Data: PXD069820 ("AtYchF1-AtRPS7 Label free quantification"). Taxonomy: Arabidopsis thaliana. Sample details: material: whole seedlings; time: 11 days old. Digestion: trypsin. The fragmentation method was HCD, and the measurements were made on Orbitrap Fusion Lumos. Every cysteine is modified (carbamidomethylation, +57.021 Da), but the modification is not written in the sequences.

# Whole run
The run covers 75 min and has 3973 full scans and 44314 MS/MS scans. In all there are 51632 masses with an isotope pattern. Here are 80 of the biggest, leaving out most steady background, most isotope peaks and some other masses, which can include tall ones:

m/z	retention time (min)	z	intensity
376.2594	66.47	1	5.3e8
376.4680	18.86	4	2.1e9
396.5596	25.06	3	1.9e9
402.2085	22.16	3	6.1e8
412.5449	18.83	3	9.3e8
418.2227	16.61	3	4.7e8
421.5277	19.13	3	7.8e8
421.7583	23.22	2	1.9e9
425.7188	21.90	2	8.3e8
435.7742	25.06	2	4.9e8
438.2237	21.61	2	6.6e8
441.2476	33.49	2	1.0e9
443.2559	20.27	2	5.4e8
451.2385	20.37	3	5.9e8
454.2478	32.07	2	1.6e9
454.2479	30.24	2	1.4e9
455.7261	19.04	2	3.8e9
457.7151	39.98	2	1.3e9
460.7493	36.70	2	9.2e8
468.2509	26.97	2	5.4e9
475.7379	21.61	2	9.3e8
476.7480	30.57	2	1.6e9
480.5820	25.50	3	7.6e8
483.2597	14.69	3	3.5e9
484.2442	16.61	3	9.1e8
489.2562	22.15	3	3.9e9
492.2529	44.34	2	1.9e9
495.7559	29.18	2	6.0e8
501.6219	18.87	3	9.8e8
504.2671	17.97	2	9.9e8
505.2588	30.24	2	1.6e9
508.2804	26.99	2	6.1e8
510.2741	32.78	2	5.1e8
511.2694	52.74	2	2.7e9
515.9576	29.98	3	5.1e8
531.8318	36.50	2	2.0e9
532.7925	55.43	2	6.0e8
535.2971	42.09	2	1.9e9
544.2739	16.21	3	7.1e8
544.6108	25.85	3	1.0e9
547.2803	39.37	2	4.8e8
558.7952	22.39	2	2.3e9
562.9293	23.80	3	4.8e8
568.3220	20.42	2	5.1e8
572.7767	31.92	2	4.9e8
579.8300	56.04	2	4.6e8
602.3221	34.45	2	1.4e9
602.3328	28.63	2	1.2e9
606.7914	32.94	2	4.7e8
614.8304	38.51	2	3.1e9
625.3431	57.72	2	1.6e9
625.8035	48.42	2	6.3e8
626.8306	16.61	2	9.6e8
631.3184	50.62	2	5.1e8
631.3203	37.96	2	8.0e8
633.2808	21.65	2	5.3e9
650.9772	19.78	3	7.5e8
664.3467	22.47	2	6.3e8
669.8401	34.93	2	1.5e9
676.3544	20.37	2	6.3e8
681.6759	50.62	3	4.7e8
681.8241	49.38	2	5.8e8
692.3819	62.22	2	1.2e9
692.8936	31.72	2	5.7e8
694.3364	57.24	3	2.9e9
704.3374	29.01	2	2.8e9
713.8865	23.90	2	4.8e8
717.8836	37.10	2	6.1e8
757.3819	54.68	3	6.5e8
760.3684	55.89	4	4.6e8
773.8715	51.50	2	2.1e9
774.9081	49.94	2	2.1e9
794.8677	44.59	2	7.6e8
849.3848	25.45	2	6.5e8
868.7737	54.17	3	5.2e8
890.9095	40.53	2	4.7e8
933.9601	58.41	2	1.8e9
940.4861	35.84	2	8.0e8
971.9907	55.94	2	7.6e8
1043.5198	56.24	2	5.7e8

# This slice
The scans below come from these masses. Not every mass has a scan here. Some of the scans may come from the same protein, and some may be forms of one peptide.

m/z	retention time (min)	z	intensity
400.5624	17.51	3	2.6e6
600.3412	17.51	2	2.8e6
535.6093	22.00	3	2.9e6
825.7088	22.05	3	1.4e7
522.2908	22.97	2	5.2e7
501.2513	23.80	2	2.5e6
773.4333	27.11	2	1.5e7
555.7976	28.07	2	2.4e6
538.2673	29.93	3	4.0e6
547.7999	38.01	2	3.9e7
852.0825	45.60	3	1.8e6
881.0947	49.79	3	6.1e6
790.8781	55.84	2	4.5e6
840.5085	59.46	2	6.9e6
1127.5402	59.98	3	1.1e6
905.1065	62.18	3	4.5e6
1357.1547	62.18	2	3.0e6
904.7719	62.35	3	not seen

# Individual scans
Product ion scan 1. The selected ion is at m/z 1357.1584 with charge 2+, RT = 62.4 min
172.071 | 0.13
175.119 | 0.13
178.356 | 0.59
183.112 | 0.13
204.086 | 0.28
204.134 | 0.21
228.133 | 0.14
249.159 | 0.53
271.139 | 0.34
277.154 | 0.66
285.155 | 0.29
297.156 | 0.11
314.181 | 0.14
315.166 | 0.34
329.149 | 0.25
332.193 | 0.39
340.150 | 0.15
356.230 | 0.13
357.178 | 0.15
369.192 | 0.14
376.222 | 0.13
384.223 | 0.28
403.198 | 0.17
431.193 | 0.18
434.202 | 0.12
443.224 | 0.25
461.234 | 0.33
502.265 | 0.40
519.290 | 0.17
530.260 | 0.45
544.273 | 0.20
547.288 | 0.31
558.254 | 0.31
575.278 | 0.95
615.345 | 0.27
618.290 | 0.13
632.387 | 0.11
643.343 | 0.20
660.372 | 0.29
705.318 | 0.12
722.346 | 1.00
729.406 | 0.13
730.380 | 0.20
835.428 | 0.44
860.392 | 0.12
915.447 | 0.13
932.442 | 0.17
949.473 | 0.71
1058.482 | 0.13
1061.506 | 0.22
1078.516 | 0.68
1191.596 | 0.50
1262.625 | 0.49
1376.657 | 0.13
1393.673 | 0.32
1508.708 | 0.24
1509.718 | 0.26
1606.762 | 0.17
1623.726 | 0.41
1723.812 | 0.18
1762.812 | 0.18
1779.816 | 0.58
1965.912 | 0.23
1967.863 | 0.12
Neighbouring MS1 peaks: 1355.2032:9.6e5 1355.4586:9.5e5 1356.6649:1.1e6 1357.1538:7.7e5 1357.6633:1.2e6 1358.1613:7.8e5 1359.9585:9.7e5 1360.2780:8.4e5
Candidates, best first:
1. LYVGNLSWGVDDMALENLFNEQGK as its M+1 isotope [very high, 99%]
Protein: 29 kDa ribonucleoprotein, chloroplastic (CP29A, Q43349)
Interpreted peaks: 722.346 [y6], 575.278 [y5], 949.473 [y8], 1078.516 [y9], 277.154 [b2], 1779.816 [y16], 249.159 [a2], 1191.596 [y10], 1262.625 [y11], 530.260 [b5-NH3], 835.428 [y7], 1623.726 [y14], 332.193 [y3], 271.139 [internal-VGN], 315.166 [y3-NH3], 461.234 [y4], 1393.673 [y12], 558.254 [y5-NH3], 547.288 [b5], 660.372 [b6], 285.155 [internal-GNL], 384.223 [internal-VGNL], 1509.718 [y13 iso1], 443.224 [y4-H2O], 1508.708 [y13], 1965.912 [y17], 204.134 [y2], 643.343 [b6-NH3], 730.380 [b7-NH3], 431.193 [internal-DMAL], 519.290 [a5], 932.442 [y8-NH3], 357.178 [internal-LEN], 228.133 [internal-NL], 314.181 [y3-H2O], 172.071 [internal-GN], 1376.657 [y12-NH3], 376.222 [b3], 434.202 [internal-YVGN], 705.318 [y6-NH3]

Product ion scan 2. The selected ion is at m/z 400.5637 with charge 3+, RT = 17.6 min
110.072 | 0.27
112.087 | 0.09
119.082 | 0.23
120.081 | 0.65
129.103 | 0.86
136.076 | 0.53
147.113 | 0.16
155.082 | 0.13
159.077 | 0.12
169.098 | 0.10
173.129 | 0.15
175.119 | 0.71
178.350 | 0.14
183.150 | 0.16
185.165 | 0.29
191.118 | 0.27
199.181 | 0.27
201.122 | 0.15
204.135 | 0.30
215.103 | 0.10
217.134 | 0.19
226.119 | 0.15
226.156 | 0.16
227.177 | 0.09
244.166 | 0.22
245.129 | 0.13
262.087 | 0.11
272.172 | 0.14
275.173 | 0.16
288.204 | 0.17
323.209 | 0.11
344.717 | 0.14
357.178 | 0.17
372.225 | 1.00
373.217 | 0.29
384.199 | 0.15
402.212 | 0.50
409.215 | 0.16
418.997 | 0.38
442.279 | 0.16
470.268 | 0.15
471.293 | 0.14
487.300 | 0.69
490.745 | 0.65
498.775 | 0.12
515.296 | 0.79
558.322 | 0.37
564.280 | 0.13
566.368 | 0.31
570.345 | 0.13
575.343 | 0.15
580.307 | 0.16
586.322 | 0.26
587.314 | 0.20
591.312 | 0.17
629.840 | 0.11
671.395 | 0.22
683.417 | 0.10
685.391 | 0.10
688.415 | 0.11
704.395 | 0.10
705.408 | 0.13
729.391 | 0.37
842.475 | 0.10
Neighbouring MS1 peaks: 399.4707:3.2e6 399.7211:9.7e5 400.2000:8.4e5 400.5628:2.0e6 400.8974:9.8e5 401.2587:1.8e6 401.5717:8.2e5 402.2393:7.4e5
Candidates, best first:
1. RTGSIVDVPAGK [very high, 99%]
Protein: ATP synthase subunit alpha, mitochondrial (ATPA, P92549)
Interpreted peaks: 372.225 [y4], 129.103 [y1-H2O], 515.296 [b5], 487.300 [a5], 402.212 [b4], 729.391 [b7], 204.135 [y2], 586.322 [y6], 275.173 [y3], 147.113 [y1], 384.199 [b4-H2O], 226.119 [internal-PAG], 471.293 [y5], 498.775 [b10^2], 685.391 [y7], 112.087 [imm(R-NH3)]

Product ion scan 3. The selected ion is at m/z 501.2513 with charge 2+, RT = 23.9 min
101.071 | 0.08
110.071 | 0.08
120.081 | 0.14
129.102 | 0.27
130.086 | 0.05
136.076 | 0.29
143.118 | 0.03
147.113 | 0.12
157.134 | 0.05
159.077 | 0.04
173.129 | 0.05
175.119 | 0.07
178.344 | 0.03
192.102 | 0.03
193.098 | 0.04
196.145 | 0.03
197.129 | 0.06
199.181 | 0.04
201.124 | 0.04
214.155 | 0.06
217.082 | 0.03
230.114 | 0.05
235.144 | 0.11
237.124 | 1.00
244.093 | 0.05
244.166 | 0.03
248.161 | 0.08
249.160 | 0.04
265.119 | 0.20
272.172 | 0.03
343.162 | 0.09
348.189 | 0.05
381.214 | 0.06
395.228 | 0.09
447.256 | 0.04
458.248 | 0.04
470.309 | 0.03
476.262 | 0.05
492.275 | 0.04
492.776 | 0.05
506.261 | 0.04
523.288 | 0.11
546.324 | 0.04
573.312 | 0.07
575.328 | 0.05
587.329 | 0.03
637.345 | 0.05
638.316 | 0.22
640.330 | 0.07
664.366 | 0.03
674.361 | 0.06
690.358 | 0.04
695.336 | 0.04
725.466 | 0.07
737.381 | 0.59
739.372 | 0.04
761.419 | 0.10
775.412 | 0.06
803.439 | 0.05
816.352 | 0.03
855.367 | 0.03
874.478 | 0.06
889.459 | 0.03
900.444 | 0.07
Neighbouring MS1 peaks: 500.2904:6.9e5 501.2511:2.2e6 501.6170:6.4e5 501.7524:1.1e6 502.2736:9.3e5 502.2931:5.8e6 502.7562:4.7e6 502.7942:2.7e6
Candidates, best first:
1. TYVDQFTK [very high, 99%]
Protein: Very-long-chain 3-oxoacyl-CoA reductase 1 (KCR1, Q8L9C4)
Interpreted peaks: 237.124 [a2], 737.381 [y6], 136.076 [imm(Y)], 129.102 [y1-H2O], 638.316 [y5], 265.119 [b2], 120.081 [imm(F)], 147.113 [y1], 523.288 [y4], 395.228 [y3], 343.162 [internal-VDQ], 101.071 [imm(Q)], 248.161 [y2], 900.444 [y7], 244.093 [internal-DQ], 130.086 [y1-NH3], 506.261 [y4-NH3]
Another precursor seems to contribute: KAIDVPFGR [z=2] - 175.119 [y1], 476.262 [y4], 575.328 [y5], 690.358 [y6], 803.439 [y7], 874.478 [y8]

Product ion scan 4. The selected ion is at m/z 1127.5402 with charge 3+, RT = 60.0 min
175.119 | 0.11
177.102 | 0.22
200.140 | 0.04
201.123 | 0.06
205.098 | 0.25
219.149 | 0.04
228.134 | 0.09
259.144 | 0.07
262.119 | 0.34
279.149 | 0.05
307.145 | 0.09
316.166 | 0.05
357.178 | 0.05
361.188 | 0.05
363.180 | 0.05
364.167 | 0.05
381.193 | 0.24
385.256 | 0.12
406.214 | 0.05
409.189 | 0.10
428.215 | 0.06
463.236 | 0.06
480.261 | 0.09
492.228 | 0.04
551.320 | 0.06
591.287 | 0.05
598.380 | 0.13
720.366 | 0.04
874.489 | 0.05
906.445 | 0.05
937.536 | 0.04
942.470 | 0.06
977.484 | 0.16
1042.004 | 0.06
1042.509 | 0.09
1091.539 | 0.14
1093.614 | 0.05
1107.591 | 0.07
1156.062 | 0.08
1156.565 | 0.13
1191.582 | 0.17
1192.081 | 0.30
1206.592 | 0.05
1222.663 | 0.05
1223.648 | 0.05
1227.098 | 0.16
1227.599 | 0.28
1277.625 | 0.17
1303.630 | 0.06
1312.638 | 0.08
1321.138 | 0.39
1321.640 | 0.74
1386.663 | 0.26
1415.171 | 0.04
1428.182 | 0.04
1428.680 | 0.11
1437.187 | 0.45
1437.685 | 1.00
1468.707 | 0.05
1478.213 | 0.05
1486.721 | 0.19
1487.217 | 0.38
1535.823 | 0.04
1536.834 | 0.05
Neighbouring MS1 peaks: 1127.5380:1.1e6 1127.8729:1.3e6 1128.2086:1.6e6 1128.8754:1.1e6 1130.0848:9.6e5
Candidates, best first:
1. GFGFVTMSTAAEVEAAAQQFNGYEFEGRPLR [very high, 99%]
Protein: 29 kDa ribonucleoprotein, chloroplastic (CP29A, Q43349)
Interpreted peaks: 1437.685 [y26^2 iso1], 1321.640 [y24^2 iso1], 1437.187 [y26^2], 1321.138 [y24^2], 1487.217 [y27^2 iso1], 262.119 [b3], 1192.081 [y21^2 iso1], 1227.599 [y22^2 iso1], 1386.663 [y25^2], 205.098 [b2], 381.193 [a4], 177.102 [a2], 1486.721 [y27^2], 1191.582 [y21^2], 1277.625 [y23^2], 1227.098 [y22^2], 977.484 [y17^2], 1091.539 [y19^2], 1156.565 [y20^2 iso1], 598.380 [y5], 385.256 [y3], 175.119 [y1], 1428.680 [y26-NH3^2], 409.189 [b4], 1042.509 [y18^2 iso1], 1156.062 [y20^2], 1042.004 [y18^2], 201.123 [internal-VT], 1478.213 [y27-NH3^2], 906.445 [y15^2], 1206.592 [y10-NH3], 874.489 [y7], 1428.182 [y26-H2O^2]

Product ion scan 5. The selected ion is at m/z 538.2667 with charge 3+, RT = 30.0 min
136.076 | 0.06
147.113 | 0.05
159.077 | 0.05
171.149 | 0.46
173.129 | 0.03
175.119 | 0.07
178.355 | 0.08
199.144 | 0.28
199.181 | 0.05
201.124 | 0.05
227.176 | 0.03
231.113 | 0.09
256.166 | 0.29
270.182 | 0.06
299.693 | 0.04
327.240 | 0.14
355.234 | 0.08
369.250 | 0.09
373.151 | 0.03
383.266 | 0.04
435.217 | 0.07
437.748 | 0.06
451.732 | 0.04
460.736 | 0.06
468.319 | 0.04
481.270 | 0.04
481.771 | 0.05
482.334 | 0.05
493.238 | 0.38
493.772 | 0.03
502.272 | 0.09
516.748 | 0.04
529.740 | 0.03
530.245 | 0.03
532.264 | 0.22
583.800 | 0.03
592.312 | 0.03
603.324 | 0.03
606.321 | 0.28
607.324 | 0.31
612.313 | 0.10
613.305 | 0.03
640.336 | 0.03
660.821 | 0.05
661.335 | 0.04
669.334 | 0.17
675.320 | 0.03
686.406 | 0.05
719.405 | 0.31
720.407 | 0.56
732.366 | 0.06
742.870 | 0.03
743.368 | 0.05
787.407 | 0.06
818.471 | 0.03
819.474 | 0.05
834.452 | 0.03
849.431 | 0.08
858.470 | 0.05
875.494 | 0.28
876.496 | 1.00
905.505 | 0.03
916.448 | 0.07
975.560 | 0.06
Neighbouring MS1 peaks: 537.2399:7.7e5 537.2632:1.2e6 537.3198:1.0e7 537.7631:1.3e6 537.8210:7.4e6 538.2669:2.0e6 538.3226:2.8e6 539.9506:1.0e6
Candidates, best first:
1. QFNGYEFEGRPLR [high, 90%]
Protein: 29 kDa ribonucleoprotein, chloroplastic (CP29A, Q43349)
Interpreted peaks: 532.264 [p-H2O^3], 669.334 [y11^2], 612.313 [y10^2], 502.272 [y8^2], 175.119 [y1], 437.748 [y7^2], 136.076 [imm(Y)], 660.821 [y11-NH3^2], 743.368 [y12^2 iso1], 299.693 [y5^2], 583.800 [y9^2], 742.870 [y12^2], 373.151 [b3-NH3]

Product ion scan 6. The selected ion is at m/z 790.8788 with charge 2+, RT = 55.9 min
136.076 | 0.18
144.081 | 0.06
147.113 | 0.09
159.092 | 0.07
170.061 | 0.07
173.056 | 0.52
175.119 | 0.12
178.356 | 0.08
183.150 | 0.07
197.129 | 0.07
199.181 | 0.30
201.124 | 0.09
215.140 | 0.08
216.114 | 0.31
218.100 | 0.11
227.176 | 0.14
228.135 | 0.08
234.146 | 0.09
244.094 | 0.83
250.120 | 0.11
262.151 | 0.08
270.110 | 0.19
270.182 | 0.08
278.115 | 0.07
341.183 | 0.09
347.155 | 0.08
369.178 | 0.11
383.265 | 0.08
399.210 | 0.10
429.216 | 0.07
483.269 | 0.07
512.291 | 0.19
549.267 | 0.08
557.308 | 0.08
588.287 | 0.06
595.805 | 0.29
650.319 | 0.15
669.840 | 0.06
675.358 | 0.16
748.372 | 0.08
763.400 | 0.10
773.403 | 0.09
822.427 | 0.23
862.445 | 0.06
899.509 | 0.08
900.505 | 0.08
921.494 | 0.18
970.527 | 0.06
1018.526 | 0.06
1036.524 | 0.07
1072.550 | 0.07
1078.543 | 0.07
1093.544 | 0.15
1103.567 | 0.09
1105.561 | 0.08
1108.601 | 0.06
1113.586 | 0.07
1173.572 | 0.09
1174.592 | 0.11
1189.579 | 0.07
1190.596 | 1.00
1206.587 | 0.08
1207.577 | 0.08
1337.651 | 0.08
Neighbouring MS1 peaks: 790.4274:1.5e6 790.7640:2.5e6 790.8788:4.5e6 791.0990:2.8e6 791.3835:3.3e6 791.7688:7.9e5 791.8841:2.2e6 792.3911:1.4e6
Candidates, best first:
1. [+43.0058]-EAFPGDVFYLHSR [high, 90%]
Protein: ATP synthase subunit alpha, mitochondrial (ATPA, P92549)
Interpreted peaks: 1190.596 [y10], 244.094 [b2], 173.056 [b1], 595.805 [y10^2], 822.427 [y6], 270.110 [internal-PGD], 512.291 [y4], 921.494 [y7], 136.076 [imm(Y)], 675.358 [y5], 1093.544 [y9], 175.119 [y1], 369.178 [internal-PGDV], 399.210 [y3], 1173.572 [y10-NH3], 262.151 [y2], 1036.524 [y8]

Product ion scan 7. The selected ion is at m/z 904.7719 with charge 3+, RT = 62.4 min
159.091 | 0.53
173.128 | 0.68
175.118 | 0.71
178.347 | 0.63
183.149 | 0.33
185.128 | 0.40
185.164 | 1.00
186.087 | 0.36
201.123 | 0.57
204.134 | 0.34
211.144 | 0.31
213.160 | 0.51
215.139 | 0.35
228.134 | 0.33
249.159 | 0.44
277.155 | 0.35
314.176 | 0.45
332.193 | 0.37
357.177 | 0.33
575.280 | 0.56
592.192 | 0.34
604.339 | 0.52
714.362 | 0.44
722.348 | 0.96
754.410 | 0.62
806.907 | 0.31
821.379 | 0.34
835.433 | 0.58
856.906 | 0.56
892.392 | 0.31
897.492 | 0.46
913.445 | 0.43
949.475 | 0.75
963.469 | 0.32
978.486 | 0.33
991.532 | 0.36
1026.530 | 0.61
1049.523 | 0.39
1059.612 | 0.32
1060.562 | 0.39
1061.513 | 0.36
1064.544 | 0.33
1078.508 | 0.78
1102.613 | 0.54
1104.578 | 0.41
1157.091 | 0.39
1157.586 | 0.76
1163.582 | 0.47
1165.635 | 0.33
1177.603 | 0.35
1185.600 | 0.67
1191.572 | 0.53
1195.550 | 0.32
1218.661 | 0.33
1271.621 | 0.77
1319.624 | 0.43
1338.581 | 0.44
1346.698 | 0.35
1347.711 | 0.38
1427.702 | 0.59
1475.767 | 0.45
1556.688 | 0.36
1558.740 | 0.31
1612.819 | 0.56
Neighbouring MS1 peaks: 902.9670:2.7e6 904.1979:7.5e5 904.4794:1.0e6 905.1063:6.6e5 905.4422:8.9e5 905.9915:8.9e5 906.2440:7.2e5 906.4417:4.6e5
Candidates, best first:
1. LYVGNLSWGVDDMALENLFNEQGK [high, 90%]
Protein: 29 kDa ribonucleoprotein, chloroplastic (CP29A, Q43349)
Interpreted peaks: 722.348 [y6], 1078.508 [y9], 949.475 [y8], 835.433 [y7], 575.280 [y5], 159.091 [imm(W)], 249.159 [a2], 1319.624 [b12], 332.193 [y3], 277.155 [b2], 204.134 [y2], 357.177 [internal-LEN]

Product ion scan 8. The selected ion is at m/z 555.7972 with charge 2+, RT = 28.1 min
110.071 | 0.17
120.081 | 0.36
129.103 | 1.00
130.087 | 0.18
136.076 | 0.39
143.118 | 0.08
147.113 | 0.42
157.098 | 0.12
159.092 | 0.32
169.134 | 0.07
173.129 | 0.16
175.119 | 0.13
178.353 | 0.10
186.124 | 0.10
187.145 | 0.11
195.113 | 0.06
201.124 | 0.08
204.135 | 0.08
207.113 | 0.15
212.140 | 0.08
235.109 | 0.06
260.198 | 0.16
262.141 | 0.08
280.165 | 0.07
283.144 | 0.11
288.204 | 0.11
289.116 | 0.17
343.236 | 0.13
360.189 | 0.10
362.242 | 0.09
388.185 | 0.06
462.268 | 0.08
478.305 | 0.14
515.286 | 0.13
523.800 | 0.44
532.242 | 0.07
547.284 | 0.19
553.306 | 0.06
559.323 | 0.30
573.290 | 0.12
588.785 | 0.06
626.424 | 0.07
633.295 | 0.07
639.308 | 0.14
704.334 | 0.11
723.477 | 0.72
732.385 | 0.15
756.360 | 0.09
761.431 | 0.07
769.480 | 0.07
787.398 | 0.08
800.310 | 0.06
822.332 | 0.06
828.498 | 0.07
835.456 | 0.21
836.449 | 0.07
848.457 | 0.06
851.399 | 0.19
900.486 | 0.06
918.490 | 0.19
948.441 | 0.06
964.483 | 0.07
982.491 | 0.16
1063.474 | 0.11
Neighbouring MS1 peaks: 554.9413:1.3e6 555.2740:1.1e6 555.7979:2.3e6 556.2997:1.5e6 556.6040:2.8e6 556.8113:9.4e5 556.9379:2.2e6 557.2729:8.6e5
Candidates, best first:
1. KM[+15.9949]ELDAFLK [very high, 99%]
Protein: ATP synthase subunit alpha, mitochondrial (ATPA, P92549)
Interpreted peaks: 129.103 [y1-H2O], 523.800 [p-CH4SO^2], 147.113 [y1], 120.081 [imm(F)], 835.456 [y7], 851.399 [b7], 547.284 [p-NH3^2], 918.490 [y8-CH4SO], 130.087 [y1-NH3], 982.491 [y8], 260.198 [y2], 478.305 [y4], 704.334 [b6], 212.140 [b2-CH4SO], 787.398 [b7-CH4SO], 633.295 [b5], 964.483 [b8], 900.486 [b8-CH4SO]

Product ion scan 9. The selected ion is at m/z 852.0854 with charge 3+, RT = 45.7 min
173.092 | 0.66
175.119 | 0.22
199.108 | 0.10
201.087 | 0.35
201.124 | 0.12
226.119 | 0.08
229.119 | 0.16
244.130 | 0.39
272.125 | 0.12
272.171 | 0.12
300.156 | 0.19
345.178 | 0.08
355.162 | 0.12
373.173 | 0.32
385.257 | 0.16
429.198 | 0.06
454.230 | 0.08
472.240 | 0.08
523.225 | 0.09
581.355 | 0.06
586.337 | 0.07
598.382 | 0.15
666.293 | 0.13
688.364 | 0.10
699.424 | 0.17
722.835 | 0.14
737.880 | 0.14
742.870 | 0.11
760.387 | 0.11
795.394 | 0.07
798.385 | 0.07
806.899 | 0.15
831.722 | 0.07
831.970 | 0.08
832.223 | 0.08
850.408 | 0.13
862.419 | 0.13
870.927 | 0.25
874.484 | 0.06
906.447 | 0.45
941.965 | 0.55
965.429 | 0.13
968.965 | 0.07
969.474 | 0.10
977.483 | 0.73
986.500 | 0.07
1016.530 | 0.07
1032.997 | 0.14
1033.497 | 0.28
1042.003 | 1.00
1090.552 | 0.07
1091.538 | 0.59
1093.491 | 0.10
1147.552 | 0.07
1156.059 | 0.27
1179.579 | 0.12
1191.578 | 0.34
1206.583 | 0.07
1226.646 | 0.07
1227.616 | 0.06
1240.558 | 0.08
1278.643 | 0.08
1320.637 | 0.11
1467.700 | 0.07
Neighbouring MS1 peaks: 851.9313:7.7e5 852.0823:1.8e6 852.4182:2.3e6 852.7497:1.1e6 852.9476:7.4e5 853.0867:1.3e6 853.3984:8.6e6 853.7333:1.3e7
Relative to scan 4, the neutral mass is about 826.36 Da lighter. Recurring here: scan 4's y5, y7, y15^2, y17^2, y18^2, y19^2, y20^2 and y21^2.
Candidates, best first:
1. TAAEVEAAAQQFNGYEFEGRPLR [very high, 99%]
Protein: 29 kDa ribonucleoprotein, chloroplastic (CP29A, Q43349)
Interpreted peaks: 1042.003 [y18^2], 977.483 [y17^2], 173.092 [b2], 1091.538 [y19^2], 941.965 [y16^2], 906.447 [y15^2], 244.130 [b3], 201.087 [internal-AE], 1191.578 [y21^2], 373.173 [b4], 1033.497 [y18-NH3^2], 1156.059 [y20^2], 870.927 [y14^2], 175.119 [y1], 300.156 [internal-AEV], 229.119 [internal-EV], 385.257 [y3], 598.382 [y5], 806.899 [y13^2], 1032.997 [y18-H2O^2], 862.419 [y14-NH3^2], 272.125 [internal-AAE], 201.124 [internal-EV-CO], 355.162 [b4-H2O], 1320.637 [y11-NH3], 742.870 [y12^2], 969.474 [y17-NH3^2 iso1], 454.230 [b5-H2O], 472.240 [b5], 345.178 [a4], 226.119 [b3-H2O], 798.385 [y13-NH3^2], 986.500 [y8-NH3], 1147.552 [y20-NH3^2], 968.965 [y17-NH3^2], 1467.700 [y12-NH3], 1206.583 [y10-NH3], 581.355 [y5-NH3], 874.484 [y7], 429.198 [internal-AEVE]

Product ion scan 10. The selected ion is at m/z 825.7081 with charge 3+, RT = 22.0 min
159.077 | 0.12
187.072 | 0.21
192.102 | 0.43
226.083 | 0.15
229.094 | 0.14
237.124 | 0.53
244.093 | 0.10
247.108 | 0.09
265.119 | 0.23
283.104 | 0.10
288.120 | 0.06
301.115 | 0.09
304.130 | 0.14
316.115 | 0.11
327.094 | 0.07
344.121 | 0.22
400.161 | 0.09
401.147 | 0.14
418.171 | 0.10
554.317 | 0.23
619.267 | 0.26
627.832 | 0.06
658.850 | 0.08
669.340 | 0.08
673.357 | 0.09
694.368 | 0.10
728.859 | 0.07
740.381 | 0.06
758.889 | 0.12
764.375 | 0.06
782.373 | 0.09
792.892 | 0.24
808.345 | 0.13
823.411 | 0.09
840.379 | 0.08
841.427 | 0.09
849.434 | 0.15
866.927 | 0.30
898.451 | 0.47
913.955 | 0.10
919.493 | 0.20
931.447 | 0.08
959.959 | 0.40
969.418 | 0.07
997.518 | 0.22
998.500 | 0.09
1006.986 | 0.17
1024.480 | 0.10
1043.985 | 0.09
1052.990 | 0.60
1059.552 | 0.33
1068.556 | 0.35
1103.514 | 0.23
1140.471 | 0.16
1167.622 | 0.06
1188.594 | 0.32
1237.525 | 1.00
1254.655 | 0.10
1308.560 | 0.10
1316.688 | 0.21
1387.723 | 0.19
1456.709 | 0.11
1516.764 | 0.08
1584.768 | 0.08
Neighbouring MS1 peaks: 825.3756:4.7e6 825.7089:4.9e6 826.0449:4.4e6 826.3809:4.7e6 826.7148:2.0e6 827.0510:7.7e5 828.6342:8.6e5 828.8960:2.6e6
Candidates, best first:
1. SDLCLKAYTDADWGSCVDSRR [very low, 30%]
2. other [moderate, 70%]
Protein: Retroelement pol polyprotein-like (Q9FJV3), if the peptide is right
Interpreted peaks: 1237.525 [y10], 619.267 [y10^2], 1308.560 [y11]

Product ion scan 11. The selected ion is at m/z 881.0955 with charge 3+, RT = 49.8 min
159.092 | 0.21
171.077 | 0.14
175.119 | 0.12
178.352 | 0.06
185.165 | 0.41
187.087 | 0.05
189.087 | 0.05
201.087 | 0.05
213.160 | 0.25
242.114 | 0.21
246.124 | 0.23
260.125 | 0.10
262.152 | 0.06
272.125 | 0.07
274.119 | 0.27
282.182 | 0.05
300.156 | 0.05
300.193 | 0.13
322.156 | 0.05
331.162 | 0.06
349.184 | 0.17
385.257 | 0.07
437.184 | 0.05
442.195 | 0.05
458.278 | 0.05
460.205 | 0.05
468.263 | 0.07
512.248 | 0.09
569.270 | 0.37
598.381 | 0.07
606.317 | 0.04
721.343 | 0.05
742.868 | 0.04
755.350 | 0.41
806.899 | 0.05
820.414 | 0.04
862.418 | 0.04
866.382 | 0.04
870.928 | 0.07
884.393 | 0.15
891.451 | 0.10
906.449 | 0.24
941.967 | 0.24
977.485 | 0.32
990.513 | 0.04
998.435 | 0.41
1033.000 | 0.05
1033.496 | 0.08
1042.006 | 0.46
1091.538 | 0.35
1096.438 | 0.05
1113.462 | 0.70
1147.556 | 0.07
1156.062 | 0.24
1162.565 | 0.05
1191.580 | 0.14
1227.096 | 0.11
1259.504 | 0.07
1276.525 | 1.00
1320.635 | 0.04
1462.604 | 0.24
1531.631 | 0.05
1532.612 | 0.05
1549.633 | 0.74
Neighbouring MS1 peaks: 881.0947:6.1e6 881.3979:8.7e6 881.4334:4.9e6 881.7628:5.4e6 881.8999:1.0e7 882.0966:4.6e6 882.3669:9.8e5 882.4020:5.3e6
Compared with scan 9, the neutral mass is about 87.03 Da heavier. Shared peaks include scan 9's y14^2, y15^2, y16^2, y17^2, y18^2, y19^2, y20^2 and y21^2. Shifted by that mass: that scan's b2 to 260.125 (b3 here), b3 to 331.162 (b4 here), b4 to 460.205 (b5 here).
Candidates, best first:
1. STAAEVEAAAQQFNGYEFEGRPLR [very high, 99%]
Protein: 29 kDa ribonucleoprotein, chloroplastic (CP29A, Q43349)
Interpreted peaks: 1042.006 [y18^2], 1091.538 [y19^2], 977.485 [y17^2], 1156.062 [y20^2], 906.449 [y15^2], 941.967 [y16^2], 242.114 [b3-H2O], 171.077 [b2-H2O], 1191.580 [y21^2], 175.119 [y1], 1227.096 [y22^2], 260.125 [b3], 1033.496 [y18-NH3^2], 870.928 [y14^2], 598.381 [y5], 385.257 [y3], 1147.556 [y20-NH3^2], 272.125 [internal-AAE], 331.162 [b4], 806.899 [y13^2], 442.195 [b5-H2O], 1033.000 [y18-H2O^2], 460.205 [b5], 189.087 [b2], 300.156 [internal-AEV], 862.418 [y14-NH3^2], 1320.635 [y11-NH3], 742.868 [y12^2]

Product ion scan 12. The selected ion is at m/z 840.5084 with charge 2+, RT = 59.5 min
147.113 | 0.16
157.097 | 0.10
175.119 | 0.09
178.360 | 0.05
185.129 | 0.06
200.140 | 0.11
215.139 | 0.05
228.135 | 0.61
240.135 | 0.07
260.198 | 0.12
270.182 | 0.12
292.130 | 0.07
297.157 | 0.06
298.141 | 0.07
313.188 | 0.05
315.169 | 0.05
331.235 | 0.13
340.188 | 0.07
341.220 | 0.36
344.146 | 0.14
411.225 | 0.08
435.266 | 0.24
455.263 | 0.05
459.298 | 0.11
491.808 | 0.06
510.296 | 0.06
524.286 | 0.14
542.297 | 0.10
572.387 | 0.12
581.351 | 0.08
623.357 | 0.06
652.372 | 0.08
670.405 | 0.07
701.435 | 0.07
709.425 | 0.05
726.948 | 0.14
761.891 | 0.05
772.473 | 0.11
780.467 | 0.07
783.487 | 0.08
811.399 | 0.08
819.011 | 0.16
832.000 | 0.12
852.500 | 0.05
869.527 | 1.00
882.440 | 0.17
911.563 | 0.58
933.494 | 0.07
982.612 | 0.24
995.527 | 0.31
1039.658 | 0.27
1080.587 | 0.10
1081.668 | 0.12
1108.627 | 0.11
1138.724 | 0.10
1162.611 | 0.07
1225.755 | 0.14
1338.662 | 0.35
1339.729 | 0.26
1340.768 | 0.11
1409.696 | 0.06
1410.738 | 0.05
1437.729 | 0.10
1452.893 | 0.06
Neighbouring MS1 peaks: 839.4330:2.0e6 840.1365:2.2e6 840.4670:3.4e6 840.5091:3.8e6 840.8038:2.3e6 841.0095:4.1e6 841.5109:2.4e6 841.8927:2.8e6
Candidates, best first:
1. [+43.0058]-AILNSVKPELLQALK [high, 90%]
Protein: ATP synthase subunit alpha, mitochondrial (ATPA, P92549)
Interpreted peaks: 228.135 [b2], 911.563 [y8], 341.220 [b3], 1039.658 [y9], 147.113 [y1], 524.286 [b5-H2O], 1225.755 [y11], 726.948 [y13^2], 331.235 [y3], 572.387 [y5], 832.000 [p-NH3^2], 260.198 [y2], 1108.627 [b10], 459.298 [y4], 200.140 [a2], 542.297 [b5], 1138.724 [y10], 783.487 [y14^2], 652.372 [internal-PELLQA], 670.405 [y12^2], 340.188 [internal-PEL], 1452.893 [y13], 623.357 [b6-H2O], 185.129 [internal-AL], 297.157 [internal-LNS-H2O], 455.263 [b4], 315.169 [internal-LNS], 313.188 [internal-LQA]

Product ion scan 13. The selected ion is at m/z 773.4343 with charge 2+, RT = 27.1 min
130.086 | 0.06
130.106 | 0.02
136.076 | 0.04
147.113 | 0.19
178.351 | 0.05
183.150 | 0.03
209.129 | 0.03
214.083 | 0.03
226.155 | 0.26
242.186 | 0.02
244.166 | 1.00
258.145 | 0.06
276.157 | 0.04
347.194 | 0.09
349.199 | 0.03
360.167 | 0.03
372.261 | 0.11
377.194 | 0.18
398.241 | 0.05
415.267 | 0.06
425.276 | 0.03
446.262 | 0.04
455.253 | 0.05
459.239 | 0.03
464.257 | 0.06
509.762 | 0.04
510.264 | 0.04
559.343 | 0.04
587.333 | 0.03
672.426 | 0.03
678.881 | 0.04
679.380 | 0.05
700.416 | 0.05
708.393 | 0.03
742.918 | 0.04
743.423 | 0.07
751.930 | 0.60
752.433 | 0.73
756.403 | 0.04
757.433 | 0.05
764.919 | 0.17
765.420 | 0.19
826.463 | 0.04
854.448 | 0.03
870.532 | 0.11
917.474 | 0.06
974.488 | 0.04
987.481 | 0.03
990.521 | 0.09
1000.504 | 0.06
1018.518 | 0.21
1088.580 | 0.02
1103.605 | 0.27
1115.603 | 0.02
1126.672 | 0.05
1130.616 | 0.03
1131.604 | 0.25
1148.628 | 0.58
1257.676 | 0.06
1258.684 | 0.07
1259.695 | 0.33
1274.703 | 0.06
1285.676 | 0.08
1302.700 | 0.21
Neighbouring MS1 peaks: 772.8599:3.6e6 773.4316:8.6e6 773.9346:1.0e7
Candidates, best first: none found

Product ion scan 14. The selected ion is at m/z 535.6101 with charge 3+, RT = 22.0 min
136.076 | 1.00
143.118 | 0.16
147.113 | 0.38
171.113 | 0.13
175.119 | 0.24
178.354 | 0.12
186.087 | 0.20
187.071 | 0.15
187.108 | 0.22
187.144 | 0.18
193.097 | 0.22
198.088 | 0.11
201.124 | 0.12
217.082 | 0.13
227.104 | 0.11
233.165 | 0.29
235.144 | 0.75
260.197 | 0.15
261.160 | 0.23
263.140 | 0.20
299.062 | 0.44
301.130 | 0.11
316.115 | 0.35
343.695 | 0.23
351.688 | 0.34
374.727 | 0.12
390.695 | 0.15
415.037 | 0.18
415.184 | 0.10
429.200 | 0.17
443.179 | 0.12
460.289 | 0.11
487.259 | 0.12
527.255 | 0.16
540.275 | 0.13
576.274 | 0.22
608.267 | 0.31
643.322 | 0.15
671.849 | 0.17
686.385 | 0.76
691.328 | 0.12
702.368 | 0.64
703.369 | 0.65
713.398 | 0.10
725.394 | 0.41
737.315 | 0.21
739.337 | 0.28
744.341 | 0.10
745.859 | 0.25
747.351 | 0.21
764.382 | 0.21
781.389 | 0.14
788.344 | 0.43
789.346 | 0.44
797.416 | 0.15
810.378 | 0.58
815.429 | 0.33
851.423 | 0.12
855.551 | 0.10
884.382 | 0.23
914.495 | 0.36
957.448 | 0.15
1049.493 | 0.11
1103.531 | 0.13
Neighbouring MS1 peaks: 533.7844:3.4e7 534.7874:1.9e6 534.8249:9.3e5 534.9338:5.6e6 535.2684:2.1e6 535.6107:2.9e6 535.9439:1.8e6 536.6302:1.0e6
Candidates, best first:
1. YVADEIVEPEANKK [high, 90%]
Protein: At1g13730 (At1g13730, Q9LMX6)
Interpreted peaks: 136.076 [imm(Y)], 686.385 [y6], 235.144 [a2], 147.113 [y1], 914.495 [y8], 316.115 [internal-ADE], 815.429 [y7], 343.695 [y6^2], 263.140 [b2], 671.849 [y12^2], 429.200 [internal-ADEI], 797.416 [y7-H2O], 540.275 [internal-PEANK], 691.328 [b6], 460.289 [y4], 415.184 [internal-VADE]
Another precursor seems to contribute: IFAYGDTQR [z=2] - 175.119 [y1], 261.160 [b2], 576.274 [y5], 739.337 [y6], 810.378 [y7], 957.448 [y8]

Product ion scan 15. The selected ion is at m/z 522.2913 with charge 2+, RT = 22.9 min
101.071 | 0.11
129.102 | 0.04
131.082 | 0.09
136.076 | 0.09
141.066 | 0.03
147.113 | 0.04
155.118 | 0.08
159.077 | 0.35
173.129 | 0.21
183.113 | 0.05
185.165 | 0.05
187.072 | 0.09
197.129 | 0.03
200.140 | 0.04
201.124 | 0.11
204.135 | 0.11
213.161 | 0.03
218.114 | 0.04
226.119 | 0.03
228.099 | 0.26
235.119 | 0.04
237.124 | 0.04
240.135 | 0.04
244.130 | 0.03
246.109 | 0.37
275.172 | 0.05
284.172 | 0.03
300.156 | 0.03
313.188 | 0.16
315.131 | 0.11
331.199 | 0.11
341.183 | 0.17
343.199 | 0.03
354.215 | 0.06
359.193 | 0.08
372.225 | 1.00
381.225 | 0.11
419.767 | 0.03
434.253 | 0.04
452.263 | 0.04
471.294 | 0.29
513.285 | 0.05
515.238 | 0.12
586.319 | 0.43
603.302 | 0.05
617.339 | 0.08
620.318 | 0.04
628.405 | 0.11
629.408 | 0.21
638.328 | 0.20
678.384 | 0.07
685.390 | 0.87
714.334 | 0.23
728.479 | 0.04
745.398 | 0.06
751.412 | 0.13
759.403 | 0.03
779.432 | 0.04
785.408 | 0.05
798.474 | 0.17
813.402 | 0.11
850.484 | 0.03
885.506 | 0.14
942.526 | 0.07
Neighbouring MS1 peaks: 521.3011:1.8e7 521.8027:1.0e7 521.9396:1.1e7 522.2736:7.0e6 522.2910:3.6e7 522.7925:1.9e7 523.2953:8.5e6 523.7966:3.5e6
Against scan 2, this peptide measures about 156.10 Da lighter. Recurring here: scan 2's y1, y2, y3, y4, y5, y6 and y7. Shifted by that mass: scan 2's b4 to 246.109 (b3 here), b5 to 359.193 (b4 here).
Candidates, best first:
1. TGSIVDVPAGK [very high, 99%]
Protein: ATP synthase subunit alpha, mitochondrial (ATPA, P92549)
Interpreted peaks: 372.225 [y4], 685.390 [y7], 586.319 [y6], 246.109 [b3], 159.077 [b2], 471.294 [y5], 228.099 [b3-H2O], 173.129 [internal-SI-CO], 341.183 [b4-H2O], 798.474 [y8], 885.506 [y9], 331.199 [a4], 201.124 [internal-SI], 204.135 [y2], 131.082 [a2], 359.193 [b4], 942.526 [y10], 354.215 [y4-H2O], 513.285 [p-H2O^2], 183.113 [internal-SI-H2O], 275.172 [y3], 185.165 [internal-IV-CO], 147.113 [y1], 218.114 [a3], 129.102 [y1-H2O], 434.253 [y9-H2O^2], 343.199 [y7^2], 141.066 [b2-H2O], 197.129 [internal-VP], 226.119 [internal-PAG], 213.161 [internal-IV]

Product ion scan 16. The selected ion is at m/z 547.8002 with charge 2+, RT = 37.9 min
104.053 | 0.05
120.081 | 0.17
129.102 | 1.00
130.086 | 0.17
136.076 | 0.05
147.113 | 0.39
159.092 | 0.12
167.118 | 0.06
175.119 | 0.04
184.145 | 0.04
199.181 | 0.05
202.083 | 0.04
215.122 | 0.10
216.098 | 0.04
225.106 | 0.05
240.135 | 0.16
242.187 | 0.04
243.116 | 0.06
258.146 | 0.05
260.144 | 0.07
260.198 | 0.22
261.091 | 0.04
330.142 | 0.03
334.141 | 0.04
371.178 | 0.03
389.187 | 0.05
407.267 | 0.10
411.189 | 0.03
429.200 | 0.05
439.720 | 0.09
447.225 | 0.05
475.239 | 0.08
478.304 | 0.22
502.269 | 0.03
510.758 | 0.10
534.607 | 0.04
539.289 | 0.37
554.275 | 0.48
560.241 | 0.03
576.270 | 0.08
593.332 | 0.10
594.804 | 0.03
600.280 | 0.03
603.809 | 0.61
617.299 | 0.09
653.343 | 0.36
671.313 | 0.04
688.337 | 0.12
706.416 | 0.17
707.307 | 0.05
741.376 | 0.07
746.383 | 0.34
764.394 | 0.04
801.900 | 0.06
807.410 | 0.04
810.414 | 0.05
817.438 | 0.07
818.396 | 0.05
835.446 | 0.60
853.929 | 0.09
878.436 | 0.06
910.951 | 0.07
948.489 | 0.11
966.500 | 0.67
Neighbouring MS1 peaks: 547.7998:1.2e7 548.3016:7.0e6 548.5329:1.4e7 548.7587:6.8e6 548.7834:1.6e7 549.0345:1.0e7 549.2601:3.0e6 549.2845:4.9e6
Relative to scan 8, this peptide measures about 15.99 Da lighter. Shared peaks include that scan's y1, y2 and y4. Moved by the same mass: that scan's b5 to 617.299, b6 to 688.337, b8 to 948.489, y8 to 966.500.
Candidates, best first:
1. KMELDAFLK [very high, 99%]
Protein: ATP synthase subunit alpha, mitochondrial (ATPA, P92549)
Interpreted peaks: 129.102 [y1-H2O], 966.500 [y8], 147.113 [y1], 539.289 [p-NH3^2], 260.198 [y2], 478.304 [y4], 120.081 [imm(F)], 130.086 [y1-NH3], 706.416 [y6], 688.337 [b6], 948.489 [b8], 593.332 [y5], 407.267 [y3], 617.299 [b5], 475.239 [y8-NH3^2], 260.144 [b2], 243.116 [b2-NH3], 104.053 [imm(M)], 447.225 [internal-LDAF], 429.200 [internal-ELDA], 389.187 [b3], 671.313 [b6-NH3], 334.141 [internal-DAF], 261.091 [internal-ME], 242.187 [y2-H2O], 371.178 [b3-H2O], 502.269 [b4]

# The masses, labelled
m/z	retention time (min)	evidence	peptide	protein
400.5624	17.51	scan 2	RTGSIVDVPAGK	ATPA
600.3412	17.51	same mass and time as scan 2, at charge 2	RTGSIVDVPAGK	ATPA
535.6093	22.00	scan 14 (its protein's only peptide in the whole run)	YVADEIVEPEANKK	At1g13730 (Q9LMX6) (rests on one peptide)
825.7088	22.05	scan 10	SDLCLKAYTDADWGSCVDSRR (only a guess)	Retroelement pol polyprotein-like (Q9FJV3), if the peptide is right
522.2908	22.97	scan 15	TGSIVDVPAGK	ATPA
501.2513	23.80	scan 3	TYVDQFTK	KCR1
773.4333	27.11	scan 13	unknown	-
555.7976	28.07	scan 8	KM[+15.9949]ELDAFLK	ATPA
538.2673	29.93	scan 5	QFNGYEFEGRPLR	CP29A
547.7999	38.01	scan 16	KMELDAFLK	ATPA
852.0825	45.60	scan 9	TAAEVEAAAQQFNGYEFEGRPLR	CP29A
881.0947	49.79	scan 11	STAAEVEAAAQQFNGYEFEGRPLR	CP29A
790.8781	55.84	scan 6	[+43.0058]-EAFPGDVFYLHSR	ATPA
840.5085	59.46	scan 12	[+43.0058]-AILNSVKPELLQALK	ATPA
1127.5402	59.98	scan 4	GFGFVTMSTAAEVEAAAQQFNGYEFEGRPLR	CP29A
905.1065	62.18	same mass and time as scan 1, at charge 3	LYVGNLSWGVDDMALENLFNEQGK as its M+1 isotope	CP29A
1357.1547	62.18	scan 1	LYVGNLSWGVDDMALENLFNEQGK as its M+1 isotope	CP29A
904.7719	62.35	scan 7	LYVGNLSWGVDDMALENLFNEQGK	CP29A

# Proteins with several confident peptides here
- Scans 1, 4, 5, 7, 9 and 11: 5 peptides of 29 kDa ribonucleoprotein, chloroplastic (CP29A, Q43349). These scans cover residues 141-171 and 259-282 of its 342 residues.
- Scans 2, 6, 8, 12, 15 and 16: 5 peptides of ATP synthase subunit alpha, mitochondrial (ATPA, P92549). These scans cover residues 92-103, 295-307, 470-484 and 492-500 of its 507 residues.